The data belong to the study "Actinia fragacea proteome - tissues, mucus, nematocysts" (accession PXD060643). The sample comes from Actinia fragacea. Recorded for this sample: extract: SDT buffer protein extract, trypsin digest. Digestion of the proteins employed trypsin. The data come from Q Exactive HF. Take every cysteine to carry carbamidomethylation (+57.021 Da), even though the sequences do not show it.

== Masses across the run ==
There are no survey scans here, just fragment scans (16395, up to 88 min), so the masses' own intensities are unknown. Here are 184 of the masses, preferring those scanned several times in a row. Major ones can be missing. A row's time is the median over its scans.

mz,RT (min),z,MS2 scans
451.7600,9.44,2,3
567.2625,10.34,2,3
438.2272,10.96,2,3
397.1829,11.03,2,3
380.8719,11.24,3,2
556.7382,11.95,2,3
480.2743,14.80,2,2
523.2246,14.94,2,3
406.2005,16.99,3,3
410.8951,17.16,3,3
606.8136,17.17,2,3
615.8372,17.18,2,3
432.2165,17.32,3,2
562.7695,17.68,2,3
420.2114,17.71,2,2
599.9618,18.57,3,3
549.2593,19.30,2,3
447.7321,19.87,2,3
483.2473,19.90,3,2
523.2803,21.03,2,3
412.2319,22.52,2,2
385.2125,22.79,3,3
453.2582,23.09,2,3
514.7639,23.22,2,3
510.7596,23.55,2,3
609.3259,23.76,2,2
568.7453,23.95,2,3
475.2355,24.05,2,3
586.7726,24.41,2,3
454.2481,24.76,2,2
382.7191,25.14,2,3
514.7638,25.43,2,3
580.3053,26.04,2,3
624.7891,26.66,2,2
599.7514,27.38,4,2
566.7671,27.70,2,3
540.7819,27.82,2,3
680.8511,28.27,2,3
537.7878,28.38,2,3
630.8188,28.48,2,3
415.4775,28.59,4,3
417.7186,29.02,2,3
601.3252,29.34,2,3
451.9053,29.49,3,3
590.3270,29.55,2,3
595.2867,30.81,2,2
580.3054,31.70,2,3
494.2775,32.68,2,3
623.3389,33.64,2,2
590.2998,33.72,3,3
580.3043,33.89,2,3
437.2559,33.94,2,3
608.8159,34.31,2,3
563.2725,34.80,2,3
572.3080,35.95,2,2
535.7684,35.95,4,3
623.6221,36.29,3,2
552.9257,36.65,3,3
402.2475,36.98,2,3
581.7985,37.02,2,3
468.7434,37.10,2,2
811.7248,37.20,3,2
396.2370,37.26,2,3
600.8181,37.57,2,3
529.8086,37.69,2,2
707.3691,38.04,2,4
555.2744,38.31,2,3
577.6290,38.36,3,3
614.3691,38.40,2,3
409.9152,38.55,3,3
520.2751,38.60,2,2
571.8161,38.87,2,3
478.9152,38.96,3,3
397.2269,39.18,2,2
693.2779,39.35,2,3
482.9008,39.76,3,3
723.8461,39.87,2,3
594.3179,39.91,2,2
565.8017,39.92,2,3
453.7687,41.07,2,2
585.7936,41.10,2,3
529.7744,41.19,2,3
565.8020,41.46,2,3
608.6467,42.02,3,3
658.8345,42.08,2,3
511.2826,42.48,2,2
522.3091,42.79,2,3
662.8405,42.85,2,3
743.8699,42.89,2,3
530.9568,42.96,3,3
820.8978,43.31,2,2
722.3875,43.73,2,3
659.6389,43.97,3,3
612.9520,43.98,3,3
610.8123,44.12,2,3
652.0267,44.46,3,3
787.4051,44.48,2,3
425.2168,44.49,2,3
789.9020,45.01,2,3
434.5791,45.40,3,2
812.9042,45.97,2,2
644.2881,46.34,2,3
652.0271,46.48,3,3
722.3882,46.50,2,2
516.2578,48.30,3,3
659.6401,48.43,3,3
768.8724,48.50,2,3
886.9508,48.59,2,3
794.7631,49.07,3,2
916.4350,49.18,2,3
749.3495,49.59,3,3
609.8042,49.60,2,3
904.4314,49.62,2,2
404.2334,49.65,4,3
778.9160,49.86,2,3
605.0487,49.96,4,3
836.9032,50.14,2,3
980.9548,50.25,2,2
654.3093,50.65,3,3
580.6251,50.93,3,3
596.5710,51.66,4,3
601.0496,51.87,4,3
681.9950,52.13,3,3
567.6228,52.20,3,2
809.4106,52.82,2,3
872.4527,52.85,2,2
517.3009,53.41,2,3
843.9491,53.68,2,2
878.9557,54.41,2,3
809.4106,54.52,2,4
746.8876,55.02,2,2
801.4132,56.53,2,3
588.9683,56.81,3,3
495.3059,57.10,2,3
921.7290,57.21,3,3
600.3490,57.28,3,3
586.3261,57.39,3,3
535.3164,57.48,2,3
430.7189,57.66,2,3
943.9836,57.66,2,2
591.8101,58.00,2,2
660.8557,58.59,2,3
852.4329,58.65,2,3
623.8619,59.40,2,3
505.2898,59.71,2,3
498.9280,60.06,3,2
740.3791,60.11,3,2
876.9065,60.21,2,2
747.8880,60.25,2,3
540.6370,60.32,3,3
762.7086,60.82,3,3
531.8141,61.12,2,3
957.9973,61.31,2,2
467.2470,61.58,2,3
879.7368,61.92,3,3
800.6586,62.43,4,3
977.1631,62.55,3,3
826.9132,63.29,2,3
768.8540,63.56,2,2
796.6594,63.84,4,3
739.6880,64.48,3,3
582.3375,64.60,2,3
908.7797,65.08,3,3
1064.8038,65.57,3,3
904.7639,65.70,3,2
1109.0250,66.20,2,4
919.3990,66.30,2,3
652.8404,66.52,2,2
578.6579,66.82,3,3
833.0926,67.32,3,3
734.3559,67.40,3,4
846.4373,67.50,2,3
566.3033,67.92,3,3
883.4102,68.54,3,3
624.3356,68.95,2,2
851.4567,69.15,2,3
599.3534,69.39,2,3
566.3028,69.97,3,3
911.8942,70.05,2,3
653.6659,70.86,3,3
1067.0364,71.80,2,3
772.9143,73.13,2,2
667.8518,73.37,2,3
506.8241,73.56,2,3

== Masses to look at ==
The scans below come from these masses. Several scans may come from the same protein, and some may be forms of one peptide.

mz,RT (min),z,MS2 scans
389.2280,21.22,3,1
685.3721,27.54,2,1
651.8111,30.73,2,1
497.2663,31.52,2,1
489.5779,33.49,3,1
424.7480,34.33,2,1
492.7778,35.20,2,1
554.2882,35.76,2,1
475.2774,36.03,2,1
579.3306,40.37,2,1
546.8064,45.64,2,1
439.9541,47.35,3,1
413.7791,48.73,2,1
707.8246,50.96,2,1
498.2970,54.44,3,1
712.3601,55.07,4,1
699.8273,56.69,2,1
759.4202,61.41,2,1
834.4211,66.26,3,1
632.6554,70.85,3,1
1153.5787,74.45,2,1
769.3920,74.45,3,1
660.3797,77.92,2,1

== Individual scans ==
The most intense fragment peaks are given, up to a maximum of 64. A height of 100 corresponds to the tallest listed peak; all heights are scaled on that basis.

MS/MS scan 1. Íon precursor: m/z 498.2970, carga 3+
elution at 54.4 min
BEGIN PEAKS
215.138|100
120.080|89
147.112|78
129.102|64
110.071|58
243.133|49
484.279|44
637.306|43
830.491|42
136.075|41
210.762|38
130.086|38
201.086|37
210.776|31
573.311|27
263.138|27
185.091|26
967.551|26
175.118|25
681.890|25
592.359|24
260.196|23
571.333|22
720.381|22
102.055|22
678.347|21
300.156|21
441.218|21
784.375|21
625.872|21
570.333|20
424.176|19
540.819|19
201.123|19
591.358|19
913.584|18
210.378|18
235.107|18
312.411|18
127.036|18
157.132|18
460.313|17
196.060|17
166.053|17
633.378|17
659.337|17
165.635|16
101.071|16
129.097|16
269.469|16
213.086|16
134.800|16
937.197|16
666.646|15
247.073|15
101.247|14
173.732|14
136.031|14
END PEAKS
Rank 1: IEAVLHQLELSIK
Estimated confidence: 0.99
Source protein: Presequence protease, mitochondrial (LOC116298996, A0A6P8I4G8, Actinia tenebrosa)
Peak annotations:
y1	147.112
y2	260.196
y4	460.313
y7	830.491
y8	967.551
y8²⁺	484.279
y9²⁺	540.819
y11²⁺	625.872
b2	243.133
y1-H2O	129.102
y1-NH3	130.086
a2	215.138
EAV internal	300.156
Imm-Q	101.071
Imm-E	102.055
Imm-H	110.071

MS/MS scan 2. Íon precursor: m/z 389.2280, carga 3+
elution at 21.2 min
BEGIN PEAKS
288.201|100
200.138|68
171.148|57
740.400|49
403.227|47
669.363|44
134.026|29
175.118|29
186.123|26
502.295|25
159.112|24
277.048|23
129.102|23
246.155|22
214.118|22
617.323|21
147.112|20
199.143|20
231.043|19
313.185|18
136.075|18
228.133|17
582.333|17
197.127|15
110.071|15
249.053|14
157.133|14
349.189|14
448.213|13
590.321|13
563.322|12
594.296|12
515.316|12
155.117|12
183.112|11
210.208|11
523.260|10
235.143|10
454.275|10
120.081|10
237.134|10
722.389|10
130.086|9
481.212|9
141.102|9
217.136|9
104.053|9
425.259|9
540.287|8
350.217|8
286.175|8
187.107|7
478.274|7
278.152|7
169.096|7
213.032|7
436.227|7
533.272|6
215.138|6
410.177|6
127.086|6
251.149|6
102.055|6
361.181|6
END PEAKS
Rank 1: VVNIASGAGHLK
Estimated confidence: 0.99
Source protein: carbonyl reductase (NADPH) (LOC116298141, A0A6P8I3G2, Actinia tenebrosa)
Peak annotations:
y1	147.112
y4	454.275
y6	582.333
y7	669.363
y8	740.400
b2	199.143
b3	313.185
y1-H2O	129.102
y1-NH3	130.086
y8-H2O	722.389
a2	171.148
Imm-H	110.071

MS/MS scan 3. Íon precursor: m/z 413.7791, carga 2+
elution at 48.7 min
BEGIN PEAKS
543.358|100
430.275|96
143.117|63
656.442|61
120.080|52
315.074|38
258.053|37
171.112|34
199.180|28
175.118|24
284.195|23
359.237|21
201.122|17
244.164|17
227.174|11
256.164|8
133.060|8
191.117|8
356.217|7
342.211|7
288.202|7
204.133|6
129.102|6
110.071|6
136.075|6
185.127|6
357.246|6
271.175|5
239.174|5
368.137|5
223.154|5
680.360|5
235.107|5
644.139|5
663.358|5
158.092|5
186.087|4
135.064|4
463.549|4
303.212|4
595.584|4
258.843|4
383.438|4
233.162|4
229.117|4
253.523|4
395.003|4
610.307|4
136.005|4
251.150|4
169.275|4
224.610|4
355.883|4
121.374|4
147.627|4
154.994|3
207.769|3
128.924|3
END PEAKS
Rank 1: GLLLAAIR
Estimated confidence: 0.95
Source protein: 2-oxoisovalerate dehydrogenase subunit beta, mitochondrial (LOC116290261, A0A6P8HDI8, Actinia tenebrosa)
Peak annotations:
y1	175.118
y2	288.202
y3	359.237
y4	430.275
y5	543.358
y6	656.442
b2	171.112
b3	284.195
y1-NH3	158.092
y2-NH3	271.175
y3-NH3	342.211
a2	143.117
LA internal	185.127
LL-CO internal	199.180
LL internal	227.174
LAA internal	256.164

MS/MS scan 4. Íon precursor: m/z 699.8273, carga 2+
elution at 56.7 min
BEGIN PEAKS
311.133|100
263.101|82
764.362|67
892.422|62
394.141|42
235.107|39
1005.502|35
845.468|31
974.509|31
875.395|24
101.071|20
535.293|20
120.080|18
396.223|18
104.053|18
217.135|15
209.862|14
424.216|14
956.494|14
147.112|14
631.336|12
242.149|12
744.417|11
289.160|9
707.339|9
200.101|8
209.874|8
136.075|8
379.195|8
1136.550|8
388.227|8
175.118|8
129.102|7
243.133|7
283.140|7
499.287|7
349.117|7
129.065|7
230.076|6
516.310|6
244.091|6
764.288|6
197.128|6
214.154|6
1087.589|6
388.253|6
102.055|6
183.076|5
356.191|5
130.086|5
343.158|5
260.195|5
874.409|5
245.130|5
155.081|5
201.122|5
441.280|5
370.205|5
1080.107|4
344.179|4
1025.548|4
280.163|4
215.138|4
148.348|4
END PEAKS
Rank 1: DFMIQGGDFVNR
Estimated confidence: 0.99
Source protein: Peptidyl-prolyl cis-trans isomerase (LOC116286995, A0A6P8H1B5, Actinia tenebrosa)
Peak annotations:
y1	175.118
y2	289.160
y3	388.227
y4	535.293
y6	707.339
y7	764.362
y8	892.422
y9	1005.502
y10	1136.550
b2	263.101
b3	394.141
y8-H2O	874.409
y8-NH3	875.395
a2	235.107
IQ-CO internal	214.154
MI-CO internal	217.135
GGD internal	230.076
IQ internal	242.149
MI internal	245.130
IQGG internal	356.191
Imm-Q	101.071
Imm-M	104.053
Imm-F	120.080

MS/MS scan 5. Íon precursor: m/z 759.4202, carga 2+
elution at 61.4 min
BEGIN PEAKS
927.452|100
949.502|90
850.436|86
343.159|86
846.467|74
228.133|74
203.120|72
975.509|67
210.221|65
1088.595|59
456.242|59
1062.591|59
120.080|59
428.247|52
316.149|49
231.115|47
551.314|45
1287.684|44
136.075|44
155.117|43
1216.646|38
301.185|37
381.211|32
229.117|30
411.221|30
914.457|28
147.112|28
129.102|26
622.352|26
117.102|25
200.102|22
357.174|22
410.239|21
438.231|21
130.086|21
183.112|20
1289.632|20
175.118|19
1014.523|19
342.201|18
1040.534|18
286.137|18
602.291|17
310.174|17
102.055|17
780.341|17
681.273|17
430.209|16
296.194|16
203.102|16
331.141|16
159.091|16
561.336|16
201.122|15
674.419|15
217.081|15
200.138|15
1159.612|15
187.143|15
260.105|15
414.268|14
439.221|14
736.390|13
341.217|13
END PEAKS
Rank 1: GGLDLLVNNAGIAYK
Estimated confidence: 0.99
Source protein: carbonyl reductase (NADPH) (LOC116298141, A0A6P8I3G2, Actinia tenebrosa)
Peak annotations:
y1	147.112
y2	310.174
y3	381.211
y5	551.314
y6	622.352
y7	736.390
y8	850.436
y9	949.502
y10	1062.591
b3	228.133
b4	343.159
b5	456.242
y1-H2O	129.102
y1-NH3	130.086
b5-H2O	438.231
a3	200.138
a5	428.247
GLD internal	286.137
LDL internal	342.201
Imm-Y	136.075

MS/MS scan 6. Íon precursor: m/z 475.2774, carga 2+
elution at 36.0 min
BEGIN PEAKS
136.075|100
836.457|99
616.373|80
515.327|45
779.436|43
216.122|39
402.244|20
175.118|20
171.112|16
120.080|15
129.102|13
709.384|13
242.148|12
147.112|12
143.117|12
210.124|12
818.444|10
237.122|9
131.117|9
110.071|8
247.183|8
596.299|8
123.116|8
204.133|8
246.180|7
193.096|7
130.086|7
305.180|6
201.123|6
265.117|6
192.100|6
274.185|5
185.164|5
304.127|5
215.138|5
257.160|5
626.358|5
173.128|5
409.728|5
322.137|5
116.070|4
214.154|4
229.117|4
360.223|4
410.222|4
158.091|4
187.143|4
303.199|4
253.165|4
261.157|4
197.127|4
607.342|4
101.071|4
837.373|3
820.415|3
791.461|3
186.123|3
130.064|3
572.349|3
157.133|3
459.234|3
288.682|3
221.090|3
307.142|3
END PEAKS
Rank 1: LGYTLQVR
Estimated confidence: 0.99
Source protein: Uncharacterized protein LOC116300277 (LOC116300277, A0A6P8I8T1, Actinia tenebrosa)
Peak annotations:
y1	175.118
y2	274.185
y3	402.244
y4	515.327
y5	616.373
y6	779.436
y7	836.457
b2	171.112
y1-NH3	158.091
y2-NH3	257.160
y7-H2O	818.444
y7-H2O²⁺	409.728
y7-NH3²⁺	410.222
a2	143.117
TL-CO internal	187.143
GY-CO internal	193.096
TL-H2O internal	197.127
LQ-CO internal	214.154
TL internal	215.138
GY internal	221.090
YT-CO internal	237.122
LQ internal	242.148
YT internal	265.117
GYT-H2O internal	304.127
GYT internal	322.137
Imm-Q	101.071
Imm-Y	136.075

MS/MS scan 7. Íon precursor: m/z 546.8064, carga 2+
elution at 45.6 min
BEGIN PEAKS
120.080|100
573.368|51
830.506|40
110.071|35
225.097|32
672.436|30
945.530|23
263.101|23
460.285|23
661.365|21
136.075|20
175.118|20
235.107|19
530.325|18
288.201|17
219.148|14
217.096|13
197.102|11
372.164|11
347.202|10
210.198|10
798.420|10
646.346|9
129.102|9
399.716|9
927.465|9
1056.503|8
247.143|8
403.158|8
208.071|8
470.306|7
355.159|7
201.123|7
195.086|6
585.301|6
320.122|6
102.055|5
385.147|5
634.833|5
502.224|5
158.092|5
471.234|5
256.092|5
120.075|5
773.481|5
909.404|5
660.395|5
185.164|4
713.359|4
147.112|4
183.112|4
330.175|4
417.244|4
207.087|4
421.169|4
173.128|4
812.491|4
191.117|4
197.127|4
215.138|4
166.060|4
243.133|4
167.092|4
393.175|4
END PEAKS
Rank 1: FDGTVILTAR
Estimated confidence: 0.99
Source protein: carbonyl reductase (NADPH) (LOC116298141, A0A6P8I3G2, Actinia tenebrosa)
Peak annotations:
y1	175.118
y3	347.202
y4	460.285
y5	573.368
y6	672.436
y7	773.481
y8	830.506
y9	945.530
b2	263.101
b3	320.122
b4	421.169
y1-NH3	158.092
y3-NH3	330.175
y8-H2O	812.491
b4-H2O	403.158
b5-H2O	502.224
a2	235.107
a4	393.175
TV-CO internal	173.128
TV-H2O internal	183.112
LT-H2O internal	197.127
TV internal	201.123
LT internal	215.138
Imm-F	120.080

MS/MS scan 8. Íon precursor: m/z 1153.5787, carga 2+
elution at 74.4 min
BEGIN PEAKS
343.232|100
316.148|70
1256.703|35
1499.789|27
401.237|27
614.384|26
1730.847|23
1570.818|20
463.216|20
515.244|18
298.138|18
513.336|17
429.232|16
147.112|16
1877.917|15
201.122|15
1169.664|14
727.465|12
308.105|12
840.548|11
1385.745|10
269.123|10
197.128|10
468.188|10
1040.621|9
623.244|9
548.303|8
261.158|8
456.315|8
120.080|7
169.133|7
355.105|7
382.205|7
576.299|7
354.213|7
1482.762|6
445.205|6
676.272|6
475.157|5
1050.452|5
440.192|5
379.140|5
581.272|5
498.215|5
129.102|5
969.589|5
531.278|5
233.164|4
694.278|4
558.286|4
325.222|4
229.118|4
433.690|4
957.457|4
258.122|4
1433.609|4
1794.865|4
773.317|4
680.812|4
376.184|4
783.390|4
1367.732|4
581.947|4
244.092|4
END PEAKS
Rank 1: LSDIFCANESEAELLTGIPVK
Estimated confidence: 0.99
Source protein: Ribokinase (LOC116291087, A0A6P8HC99, Actinia tenebrosa)
Peak annotations:
y1	147.112
y3	343.232
y4	456.315
y5	513.336
y6	614.384
y7	727.465
y8	840.548
y9	969.589
y10	1040.621
y11	1169.664
y12	1256.703
y13	1385.745
y14	1499.789
y15	1570.818
y16	1730.847
y17	1877.917
b2	201.122
b3	316.148
b4	429.232
b5	576.299
b9	1050.452
y1-H2O	129.102
y3-H2O	325.222
y13-H2O	1367.732
y14-NH3	1482.762
b3-H2O	298.138
b5-H2O	558.286
a4	401.237
a5	548.303
PV-CO internal	169.133
PV internal	197.128
DI internal	229.118
IF-CO internal	233.164
NE internal	244.092
IF internal	261.158
FC internal	308.105
DIF internal	376.184
FCA internal	379.140
SDIF internal	463.216
CANE internal	475.157
Imm-F	120.080

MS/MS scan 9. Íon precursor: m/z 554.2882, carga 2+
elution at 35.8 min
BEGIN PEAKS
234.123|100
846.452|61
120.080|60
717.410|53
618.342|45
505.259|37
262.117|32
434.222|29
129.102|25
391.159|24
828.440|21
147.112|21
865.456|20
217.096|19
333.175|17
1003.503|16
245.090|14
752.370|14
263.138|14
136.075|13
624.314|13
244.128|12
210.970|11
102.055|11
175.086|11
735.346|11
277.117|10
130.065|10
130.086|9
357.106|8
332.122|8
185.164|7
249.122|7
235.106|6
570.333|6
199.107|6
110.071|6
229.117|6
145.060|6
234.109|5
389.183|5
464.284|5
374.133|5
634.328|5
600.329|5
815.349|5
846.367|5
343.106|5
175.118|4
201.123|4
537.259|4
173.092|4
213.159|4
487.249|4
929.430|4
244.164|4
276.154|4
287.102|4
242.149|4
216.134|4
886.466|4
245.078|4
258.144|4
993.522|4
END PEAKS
Rank 1: NFEVLATGEK
Estimated confidence: 0.99
Source protein: Peptidyl-prolyl cis-trans isomerase (LOC116286995, A0A6P8H1B5, Actinia tenebrosa)
Peak annotations:
y1	147.112
y2	276.154
y3	333.175
y4	434.222
y5	505.259
y6	618.342
y7	717.410
y8	846.452
y9	993.522
b2	262.117
b3	391.159
y1-H2O	129.102
y1-NH3	130.086
y2-H2O	258.144
y5-H2O	487.249
y5-H2O²⁺	244.128
y6-H2O	600.329
y8-H2O	828.440
b2-NH3	245.090
b3-NH3	374.133
a2	234.123
AT internal	173.092
VL-CO internal	185.164
EV-CO internal	201.123
VL internal	213.159
EV internal	229.117
FE-CO internal	249.122
FE internal	277.117
Imm-E	102.055
Imm-F	120.080

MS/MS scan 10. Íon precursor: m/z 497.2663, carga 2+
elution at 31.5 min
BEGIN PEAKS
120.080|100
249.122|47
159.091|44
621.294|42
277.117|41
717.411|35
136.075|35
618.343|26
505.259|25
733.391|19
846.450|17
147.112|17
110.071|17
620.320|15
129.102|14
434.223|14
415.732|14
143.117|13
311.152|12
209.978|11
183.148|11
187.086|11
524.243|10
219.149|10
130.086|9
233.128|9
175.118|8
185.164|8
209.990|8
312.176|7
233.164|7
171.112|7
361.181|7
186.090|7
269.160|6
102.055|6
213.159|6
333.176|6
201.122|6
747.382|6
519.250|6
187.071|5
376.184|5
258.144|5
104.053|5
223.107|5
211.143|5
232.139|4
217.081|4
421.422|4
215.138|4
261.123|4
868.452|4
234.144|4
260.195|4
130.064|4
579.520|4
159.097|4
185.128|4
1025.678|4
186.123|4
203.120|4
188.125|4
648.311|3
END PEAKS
Against scan 9, this peptide measures about 114.04 Da lighter. The peaks in common include scan 9's y1, y3, y4, y5, y6, y7 and y8. Moved by the same mass: scan 9's b3 to 277.117 (b2 here).
Rank 1: FEVLATGEK
Estimated confidence: 0.99
Source protein: Peptidyl-prolyl cis-trans isomerase (LOC116286995, A0A6P8H1B5, Actinia tenebrosa)
Peak annotations:
y1	147.112
y3	333.176
y4	434.223
y5	505.259
y6	618.343
y7	717.411
y8	846.450
b2	277.117
b3	376.184
y1-H2O	129.102
y1-NH3	130.086
y2-H2O	258.144
a2	249.122
LA internal	185.128
VL-CO internal	185.164
GE internal	187.071
VL internal	213.159
Imm-E	102.055
Imm-F	120.080

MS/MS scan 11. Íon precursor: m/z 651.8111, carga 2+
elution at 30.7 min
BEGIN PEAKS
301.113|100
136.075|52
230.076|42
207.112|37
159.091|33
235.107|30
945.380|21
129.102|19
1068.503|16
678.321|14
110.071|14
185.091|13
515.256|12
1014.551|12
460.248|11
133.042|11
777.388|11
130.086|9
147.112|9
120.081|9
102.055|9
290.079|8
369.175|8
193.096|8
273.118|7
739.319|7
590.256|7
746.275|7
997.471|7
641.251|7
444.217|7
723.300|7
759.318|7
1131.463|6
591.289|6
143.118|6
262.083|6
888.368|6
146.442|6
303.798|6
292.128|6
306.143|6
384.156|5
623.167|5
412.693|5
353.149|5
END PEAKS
Rank 1: YAAGYVSMANAGK
Estimated confidence: 0.99
Source protein: Peptidyl-prolyl cis-trans isomerase (LOC116286995, A0A6P8H1B5, Actinia tenebrosa)
Peak annotations:
y1	147.112
y5	460.248
y6	591.289
y7	678.321
y8	777.388
y10	997.471
y11	1068.503
b2	235.107
b3	306.143
y1-H2O	129.102
y1-NH3	130.086
a2	207.112
AGY internal	292.128
Imm-Y	136.075

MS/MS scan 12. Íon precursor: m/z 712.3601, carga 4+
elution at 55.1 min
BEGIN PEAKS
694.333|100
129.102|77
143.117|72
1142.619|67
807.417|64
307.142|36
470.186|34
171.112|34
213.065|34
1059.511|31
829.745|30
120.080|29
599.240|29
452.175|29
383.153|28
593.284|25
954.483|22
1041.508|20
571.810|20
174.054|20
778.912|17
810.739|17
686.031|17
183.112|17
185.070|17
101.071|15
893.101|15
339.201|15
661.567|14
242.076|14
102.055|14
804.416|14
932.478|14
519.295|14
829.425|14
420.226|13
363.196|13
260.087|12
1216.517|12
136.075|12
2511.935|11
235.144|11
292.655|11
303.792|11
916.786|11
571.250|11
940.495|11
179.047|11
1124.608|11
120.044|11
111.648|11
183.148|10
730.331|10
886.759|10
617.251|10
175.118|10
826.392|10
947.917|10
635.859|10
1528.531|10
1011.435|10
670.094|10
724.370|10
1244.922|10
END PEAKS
Rank 1: unknown

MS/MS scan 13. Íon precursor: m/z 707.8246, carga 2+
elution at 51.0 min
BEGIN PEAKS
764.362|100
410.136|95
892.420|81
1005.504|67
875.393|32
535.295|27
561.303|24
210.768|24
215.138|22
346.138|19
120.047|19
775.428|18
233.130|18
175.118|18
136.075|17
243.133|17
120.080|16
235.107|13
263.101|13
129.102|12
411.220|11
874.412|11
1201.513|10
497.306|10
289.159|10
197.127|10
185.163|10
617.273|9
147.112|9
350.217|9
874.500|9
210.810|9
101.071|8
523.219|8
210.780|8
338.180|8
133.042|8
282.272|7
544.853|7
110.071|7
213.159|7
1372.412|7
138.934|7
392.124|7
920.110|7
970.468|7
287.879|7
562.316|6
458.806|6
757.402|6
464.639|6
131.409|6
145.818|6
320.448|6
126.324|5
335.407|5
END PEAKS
Relative to scan 4, the neutral mass is about 15.99 Da heavier. Recurring here: that scan's b2, y1, y2, y4, y7, y8 and y9. Shifted by that mass: that scan's b3 to 410.136.
Rank 1: DFM[Oxidation]IQGGDFVNR
Estimated confidence: 0.99
Source protein: Peptidyl-prolyl cis-trans isomerase (LOC116286995, A0A6P8H1B5, Actinia tenebrosa)
Peak annotations:
y1	175.118
y2	289.159
y4	535.295
y7	764.362
y8	892.420
y9	1005.504
b2	263.101
b3	410.136
b4	523.219
y8-H2O	874.412
y8-NH3	875.393
b3-CH4SO	346.138
b3-H2O	392.124
a2	235.107
Imm-Q	101.071
Imm-F	120.080

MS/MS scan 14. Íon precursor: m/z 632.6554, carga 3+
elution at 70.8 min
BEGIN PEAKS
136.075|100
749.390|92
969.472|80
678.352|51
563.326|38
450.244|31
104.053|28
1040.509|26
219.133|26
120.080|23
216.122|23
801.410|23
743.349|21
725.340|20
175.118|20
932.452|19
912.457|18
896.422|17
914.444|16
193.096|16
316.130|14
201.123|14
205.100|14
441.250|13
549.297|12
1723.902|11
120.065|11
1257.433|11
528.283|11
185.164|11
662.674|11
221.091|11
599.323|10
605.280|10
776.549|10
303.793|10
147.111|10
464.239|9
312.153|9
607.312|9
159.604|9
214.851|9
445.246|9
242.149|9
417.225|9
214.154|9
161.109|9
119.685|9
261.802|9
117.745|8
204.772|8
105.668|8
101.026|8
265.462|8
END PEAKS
Rank 1: IQEGVESLAGYADIFQR
Estimated confidence: 0.99
Source protein: Propionyl-CoA carboxylase beta chain, mitochondrial (LOC116286817, A0A6P8H929, Actinia tenebrosa)
Peak annotations:
y1	175.118
y3	450.244
y4	563.326
y5	678.352
y6	749.390
y7	912.457
y8	969.472
y9	1040.509
b2	242.149
b7	743.349
b7-H2O	725.340
a2	214.154
GY-CO internal	193.096
SL internal	201.123
GY internal	221.091
Imm-F	120.080
Imm-Y	136.075

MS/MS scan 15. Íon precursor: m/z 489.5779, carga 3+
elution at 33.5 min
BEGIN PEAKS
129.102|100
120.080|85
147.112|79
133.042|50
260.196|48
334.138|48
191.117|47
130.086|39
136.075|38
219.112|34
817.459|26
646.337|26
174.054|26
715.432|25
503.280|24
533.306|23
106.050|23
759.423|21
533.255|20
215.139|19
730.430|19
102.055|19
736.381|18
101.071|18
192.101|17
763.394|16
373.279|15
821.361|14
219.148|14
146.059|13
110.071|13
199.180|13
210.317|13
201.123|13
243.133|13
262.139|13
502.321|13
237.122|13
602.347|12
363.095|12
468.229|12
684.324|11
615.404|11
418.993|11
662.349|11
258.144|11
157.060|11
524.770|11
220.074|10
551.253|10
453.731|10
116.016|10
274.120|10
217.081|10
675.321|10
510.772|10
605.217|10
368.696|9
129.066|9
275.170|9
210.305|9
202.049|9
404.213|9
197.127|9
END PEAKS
Rank 1: not identified

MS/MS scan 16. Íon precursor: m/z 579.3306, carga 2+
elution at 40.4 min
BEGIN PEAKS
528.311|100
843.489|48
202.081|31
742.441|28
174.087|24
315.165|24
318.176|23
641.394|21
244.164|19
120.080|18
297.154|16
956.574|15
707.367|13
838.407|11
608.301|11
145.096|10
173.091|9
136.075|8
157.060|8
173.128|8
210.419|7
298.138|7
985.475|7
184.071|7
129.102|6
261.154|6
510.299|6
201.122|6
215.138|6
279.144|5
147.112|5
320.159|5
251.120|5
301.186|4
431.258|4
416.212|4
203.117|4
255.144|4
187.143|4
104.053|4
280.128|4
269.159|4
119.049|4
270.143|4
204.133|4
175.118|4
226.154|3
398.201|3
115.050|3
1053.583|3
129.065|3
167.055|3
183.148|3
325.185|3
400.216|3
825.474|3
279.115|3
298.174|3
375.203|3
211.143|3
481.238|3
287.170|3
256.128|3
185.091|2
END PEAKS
Rank 1: NSLTTLPLGGGK
Estimated confidence: 0.99
Source protein: Glutamate dehydrogenase (LOC116301251, A0A6P8IH17, Actinia tenebrosa)
Peak annotations:
y1	147.112
y2	204.133
y3	261.154
y4	318.176
y5	431.258
y6	528.311
y7	641.394
y8	742.441
y9	843.489
y10	956.574
b2	202.081
b3	315.165
b4	416.212
y1-H2O	129.102
y9-H2O	825.474
b2-H2O	184.071
b3-H2O	297.154
b3-NH3	298.138
b4-H2O	398.201
a2	174.087
a3	287.170
GG internal	115.050
SL-CO internal	173.128
LP-CO internal	183.148
LT-CO internal	187.143
SL internal	201.122
LP internal	211.143
LT internal	215.138
PLGG internal	325.185

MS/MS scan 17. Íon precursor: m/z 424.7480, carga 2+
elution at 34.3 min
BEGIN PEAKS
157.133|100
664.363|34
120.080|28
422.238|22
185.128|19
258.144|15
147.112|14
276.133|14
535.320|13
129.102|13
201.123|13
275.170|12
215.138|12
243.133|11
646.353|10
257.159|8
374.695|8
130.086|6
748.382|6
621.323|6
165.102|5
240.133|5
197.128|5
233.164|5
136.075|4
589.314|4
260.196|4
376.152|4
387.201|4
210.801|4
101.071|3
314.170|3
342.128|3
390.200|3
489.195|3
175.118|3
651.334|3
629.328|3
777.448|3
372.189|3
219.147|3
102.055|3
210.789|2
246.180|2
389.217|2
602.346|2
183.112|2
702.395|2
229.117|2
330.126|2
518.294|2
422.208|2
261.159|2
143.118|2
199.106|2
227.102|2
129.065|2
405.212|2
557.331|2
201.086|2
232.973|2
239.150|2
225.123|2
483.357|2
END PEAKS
Rank 1: AIEIFQK
Estimated confidence: 0.99
Source protein: Glutamate dehydrogenase (LOC116301251, A0A6P8IH17, Actinia tenebrosa)
Peak annotations:
y1	147.112
y2	275.170
y3	422.238
y4	535.320
y5	664.363
y6	777.448
b2	185.128
b3	314.170
y1-H2O	129.102
y1-NH3	130.086
y2-H2O	257.159
y2-NH3	258.144
y3-NH3	405.212
y4-NH3	518.294
y5-H2O	646.353
a2	157.133
IE-CO internal	215.138
IE-H2O internal	225.123
IF-CO internal	233.164
IE internal	243.133
IF internal	261.159
FQ internal	276.133
EIF-H2O internal	372.189
IFQ internal	389.217
EIF internal	390.200
Imm-Q	101.071
Imm-E	102.055
Imm-F	120.080

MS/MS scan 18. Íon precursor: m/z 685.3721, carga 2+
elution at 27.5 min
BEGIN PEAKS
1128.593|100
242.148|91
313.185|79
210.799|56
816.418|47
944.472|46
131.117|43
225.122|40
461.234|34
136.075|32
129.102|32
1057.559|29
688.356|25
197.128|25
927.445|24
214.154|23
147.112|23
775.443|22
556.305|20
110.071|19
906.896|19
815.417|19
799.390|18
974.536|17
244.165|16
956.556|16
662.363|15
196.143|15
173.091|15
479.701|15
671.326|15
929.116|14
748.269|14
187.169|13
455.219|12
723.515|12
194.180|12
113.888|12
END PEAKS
Rank 1: IQALQQNLGQEK
Estimated confidence: 0.99
Source protein: Protein CASC4-like isoform X1 (LOC116302212, A0A6P8IKI6, Actinia tenebrosa)
Peak annotations:
y1	147.112
y4	461.234
y6	688.356
y7	816.418
y8	944.472
y9	1057.559
y10	1128.593
b2	242.148
b3	313.185
y1-H2O	129.102
y5-H2O	556.305
y6-NH3	671.326
y7-NH3	799.390
y8-NH3	927.445
b2-NH3	225.122
a2	214.154

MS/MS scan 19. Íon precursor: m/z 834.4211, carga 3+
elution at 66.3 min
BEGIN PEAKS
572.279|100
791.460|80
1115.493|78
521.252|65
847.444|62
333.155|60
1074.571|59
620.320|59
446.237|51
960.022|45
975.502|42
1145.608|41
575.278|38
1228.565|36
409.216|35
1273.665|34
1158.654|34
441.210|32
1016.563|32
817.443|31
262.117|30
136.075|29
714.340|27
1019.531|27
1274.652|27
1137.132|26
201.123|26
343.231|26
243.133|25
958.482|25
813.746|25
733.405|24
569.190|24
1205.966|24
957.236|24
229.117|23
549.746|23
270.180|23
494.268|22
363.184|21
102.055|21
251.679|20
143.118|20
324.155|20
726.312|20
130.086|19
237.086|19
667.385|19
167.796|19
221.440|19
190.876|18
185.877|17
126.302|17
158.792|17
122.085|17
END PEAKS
Rank 1: HSAIYPTESELQAVQNIVSASEK
Estimated confidence: 0.99
Source protein: Zinc finger RNA-binding protein-like (LOC116290562, A0A6P8HAJ9, Actinia tenebrosa)
Peak annotations:
y3	363.184
y5	521.252
y6	620.320
y7	733.405
y8	847.444
y9	975.502
y10	1074.571
y11	1145.608
y12	1273.665
b4	409.216
b5	572.279
b10	1115.493
b11	1228.565
b13²⁺	714.340
y1-NH3	130.086
y9-NH3	958.482
b8-H2O²⁺	441.210
EL internal	243.133
Imm-E	102.055
Imm-Y	136.075

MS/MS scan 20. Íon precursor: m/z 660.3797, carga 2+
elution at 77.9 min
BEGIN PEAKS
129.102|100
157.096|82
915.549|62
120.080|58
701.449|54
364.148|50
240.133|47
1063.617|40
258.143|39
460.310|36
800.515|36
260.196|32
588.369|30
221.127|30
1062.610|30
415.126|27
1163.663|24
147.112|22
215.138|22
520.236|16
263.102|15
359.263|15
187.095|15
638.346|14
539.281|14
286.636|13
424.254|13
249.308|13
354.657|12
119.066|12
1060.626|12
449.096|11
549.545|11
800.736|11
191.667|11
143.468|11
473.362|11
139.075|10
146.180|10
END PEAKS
Rank 1: unidentified

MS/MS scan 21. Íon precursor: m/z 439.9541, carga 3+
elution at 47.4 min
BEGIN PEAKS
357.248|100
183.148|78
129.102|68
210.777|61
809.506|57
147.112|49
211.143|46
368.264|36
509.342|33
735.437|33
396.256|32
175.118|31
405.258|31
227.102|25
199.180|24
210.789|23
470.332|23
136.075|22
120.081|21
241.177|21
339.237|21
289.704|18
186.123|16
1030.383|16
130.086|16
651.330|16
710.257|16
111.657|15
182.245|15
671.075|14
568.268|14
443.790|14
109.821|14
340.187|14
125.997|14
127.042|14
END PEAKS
Rank 1: LGKPIPEILPIK
Estimated confidence: 0.99
Source protein: Zinc finger RNA-binding protein-like (LOC116290562, A0A6P8HAJ9, Actinia tenebrosa)
Peak annotations:
y1	147.112
y3	357.248
y4	470.332
y7	809.506
y7²⁺	405.258
b4	396.256
b5	509.342
b7	735.437
y1-H2O	129.102
y1-NH3	130.086
y3-H2O	339.237
a4	368.264
IPE internal	340.187

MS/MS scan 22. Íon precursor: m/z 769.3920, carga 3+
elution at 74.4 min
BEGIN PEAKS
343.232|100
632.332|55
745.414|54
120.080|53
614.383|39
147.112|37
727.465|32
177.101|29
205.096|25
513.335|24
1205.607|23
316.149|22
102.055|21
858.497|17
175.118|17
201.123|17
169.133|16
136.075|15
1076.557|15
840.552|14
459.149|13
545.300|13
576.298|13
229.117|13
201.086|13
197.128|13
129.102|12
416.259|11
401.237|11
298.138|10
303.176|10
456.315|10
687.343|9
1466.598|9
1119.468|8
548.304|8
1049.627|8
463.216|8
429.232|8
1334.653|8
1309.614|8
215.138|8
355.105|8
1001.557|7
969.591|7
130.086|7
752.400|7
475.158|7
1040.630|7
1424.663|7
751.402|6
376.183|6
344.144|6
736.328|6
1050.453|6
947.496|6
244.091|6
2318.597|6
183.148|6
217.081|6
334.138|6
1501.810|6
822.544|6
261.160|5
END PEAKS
Same neutral mass as scan 8, at another charge and at about the same time. Shared peaks include scan 8's y3, y4, y5, y6, y7, y8, y9 and y10.
Rank 1: LSDIFCANESEAELLTGIPVK
Estimated confidence: 0.99
Source protein: Ribokinase (LOC116291087, A0A6P8HC99, Actinia tenebrosa)
Peak annotations:
y1	147.112
y3	343.232
y4	456.315
y5	513.335
y6	614.383
y7	727.465
y8	840.552
y9	969.591
y10	1040.630
b2	201.123
b3	316.149
b4	429.232
b5	576.298
b6	736.328
b9	1050.453
b13	1466.598
y1-H2O	129.102
y1-NH3	130.086
y8-H2O	822.544
b3-H2O	298.138
b10-H2O	1119.468
a4	401.237
a5	548.304
PV-CO internal	169.133
PV internal	197.128
EA internal	201.086
LT internal	215.138
ES internal	217.081
DI internal	229.117
NE internal	244.091
IF internal	261.160
DIF internal	376.183
SDIF internal	463.216
CANE internal	475.158
Imm-E	102.055
Imm-F	120.080

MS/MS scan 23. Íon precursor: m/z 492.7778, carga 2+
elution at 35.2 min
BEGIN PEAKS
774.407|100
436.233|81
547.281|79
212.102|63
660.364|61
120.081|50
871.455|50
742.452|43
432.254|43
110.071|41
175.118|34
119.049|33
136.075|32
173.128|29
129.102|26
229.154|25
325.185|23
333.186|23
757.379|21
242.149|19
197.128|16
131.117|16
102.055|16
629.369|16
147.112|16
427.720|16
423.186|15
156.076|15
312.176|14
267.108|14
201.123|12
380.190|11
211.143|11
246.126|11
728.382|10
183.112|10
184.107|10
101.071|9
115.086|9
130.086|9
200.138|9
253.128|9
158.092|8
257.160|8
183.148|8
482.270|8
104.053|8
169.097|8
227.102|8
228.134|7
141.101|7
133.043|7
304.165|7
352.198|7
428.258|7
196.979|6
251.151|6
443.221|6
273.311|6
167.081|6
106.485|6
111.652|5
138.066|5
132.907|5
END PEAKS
Rank 1: IPNIDVTGR
Estimated confidence: 0.99
Source protein: Xanthine dehydrogenase/oxidase-like isoform X1 (LOC116306789, A0A6P8IZV5, Actinia tenebrosa)
Peak annotations:
y1	175.118
y3	333.186
y4	432.254
y5	547.281
y6	660.364
y7	774.407
y8	871.455
y8²⁺	436.233
b2	211.143
b3	325.185
y1-NH3	158.092
y7-NH3	757.379
y8-NH3²⁺	427.720
a2	183.148
VT-CO internal	173.128
VT-H2O internal	183.112
PN-CO internal	184.107
NI-CO internal	200.138
VT internal	201.123
PN internal	212.102
NI internal	228.134

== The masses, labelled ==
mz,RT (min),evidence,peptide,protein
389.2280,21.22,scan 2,VVNIASGAGHLK,carbonyl reductase (NADPH) (A0A6P8I3G2)
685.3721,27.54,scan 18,IQALQQNLGQEK,Protein CASC4-like isoform X1 (A0A6P8IKI6)
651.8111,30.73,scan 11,YAAGYVSMANAGK,Peptidyl-prolyl cis-trans isomerase (A0A6P8H1B5)
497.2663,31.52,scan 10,FEVLATGEK,Peptidyl-prolyl cis-trans isomerase (A0A6P8H1B5)
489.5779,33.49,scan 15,not assigned,-
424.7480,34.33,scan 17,AIEIFQK,Glutamate dehydrogenase (A0A6P8IH17)
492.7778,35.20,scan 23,IPNIDVTGR,Xanthine dehydrogenase/oxidase-like isoform X1 (A0A6P8IZV5)
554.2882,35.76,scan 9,NFEVLATGEK,Peptidyl-prolyl cis-trans isomerase (A0A6P8H1B5)
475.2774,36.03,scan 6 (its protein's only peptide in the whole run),LGYTLQVR,Uncharacterized protein LOC116300277 (A0A6P8I8T1) (rests on one peptide)
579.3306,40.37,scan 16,NSLTTLPLGGGK,Glutamate dehydrogenase (A0A6P8IH17)
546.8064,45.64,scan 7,FDGTVILTAR,carbonyl reductase (NADPH) (A0A6P8I3G2)
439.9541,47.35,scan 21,LGKPIPEILPIK,Zinc finger RNA-binding protein-like (A0A6P8HAJ9)
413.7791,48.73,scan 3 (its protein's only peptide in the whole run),GLLLAAIR,"2-oxoisovalerate dehydrogenase subunit beta, mitochondrial (A0A6P8HDI8) (rests on one peptide)"
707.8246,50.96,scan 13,DFM[Oxidation]IQGGDFVNR,Peptidyl-prolyl cis-trans isomerase (A0A6P8H1B5)
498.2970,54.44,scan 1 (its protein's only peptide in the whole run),IEAVLHQLELSIK,"Presequence protease, mitochondrial (A0A6P8I4G8) (rests on one peptide)"
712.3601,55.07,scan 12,not assigned,-
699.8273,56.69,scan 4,DFMIQGGDFVNR,Peptidyl-prolyl cis-trans isomerase (A0A6P8H1B5)
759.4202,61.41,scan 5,GGLDLLVNNAGIAYK,carbonyl reductase (NADPH) (A0A6P8I3G2)
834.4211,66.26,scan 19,HSAIYPTESELQAVQNIVSASEK,Zinc finger RNA-binding protein-like (A0A6P8HAJ9)
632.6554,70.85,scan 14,IQEGVESLAGYADIFQR,"Propionyl-CoA carboxylase beta chain, mitochondrial (A0A6P8H929)"
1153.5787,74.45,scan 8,LSDIFCANESEAELLTGIPVK,Ribokinase (A0A6P8HC99)
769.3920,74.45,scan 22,LSDIFCANESEAELLTGIPVK,Ribokinase (A0A6P8HC99)
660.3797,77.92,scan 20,not assigned,-

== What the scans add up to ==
- Scans 2, 5 and 7: 3 peptides of carbonyl reductase (NADPH) (LOC116298141, A0A6P8I3G2, Actinia tenebrosa). These scans cover residues 27-36, 80-94 and 133-144 of its 272 residues.
- Scans 4, 9, 10, 11 and 13: 4 peptides of Peptidyl-prolyl cis-trans isomerase (LOC116286995, A0A6P8H1B5, Actinia tenebrosa). These scans cover residues 81-90, 105-116 and 139-151 of its 221 residues.
- Scans 16 and 17: 2 peptides of Glutamate dehydrogenase (LOC116301251, A0A6P8IH17, Actinia tenebrosa). These scans cover residues 158-169 and 396-402 of its 490 residues.
- Scans 19 and 21: 2 peptides of Zinc finger RNA-binding protein-like (LOC116290562, A0A6P8HAJ9, Actinia tenebrosa). These scans cover residues 371-382 and 659-681 of its 1055 residues.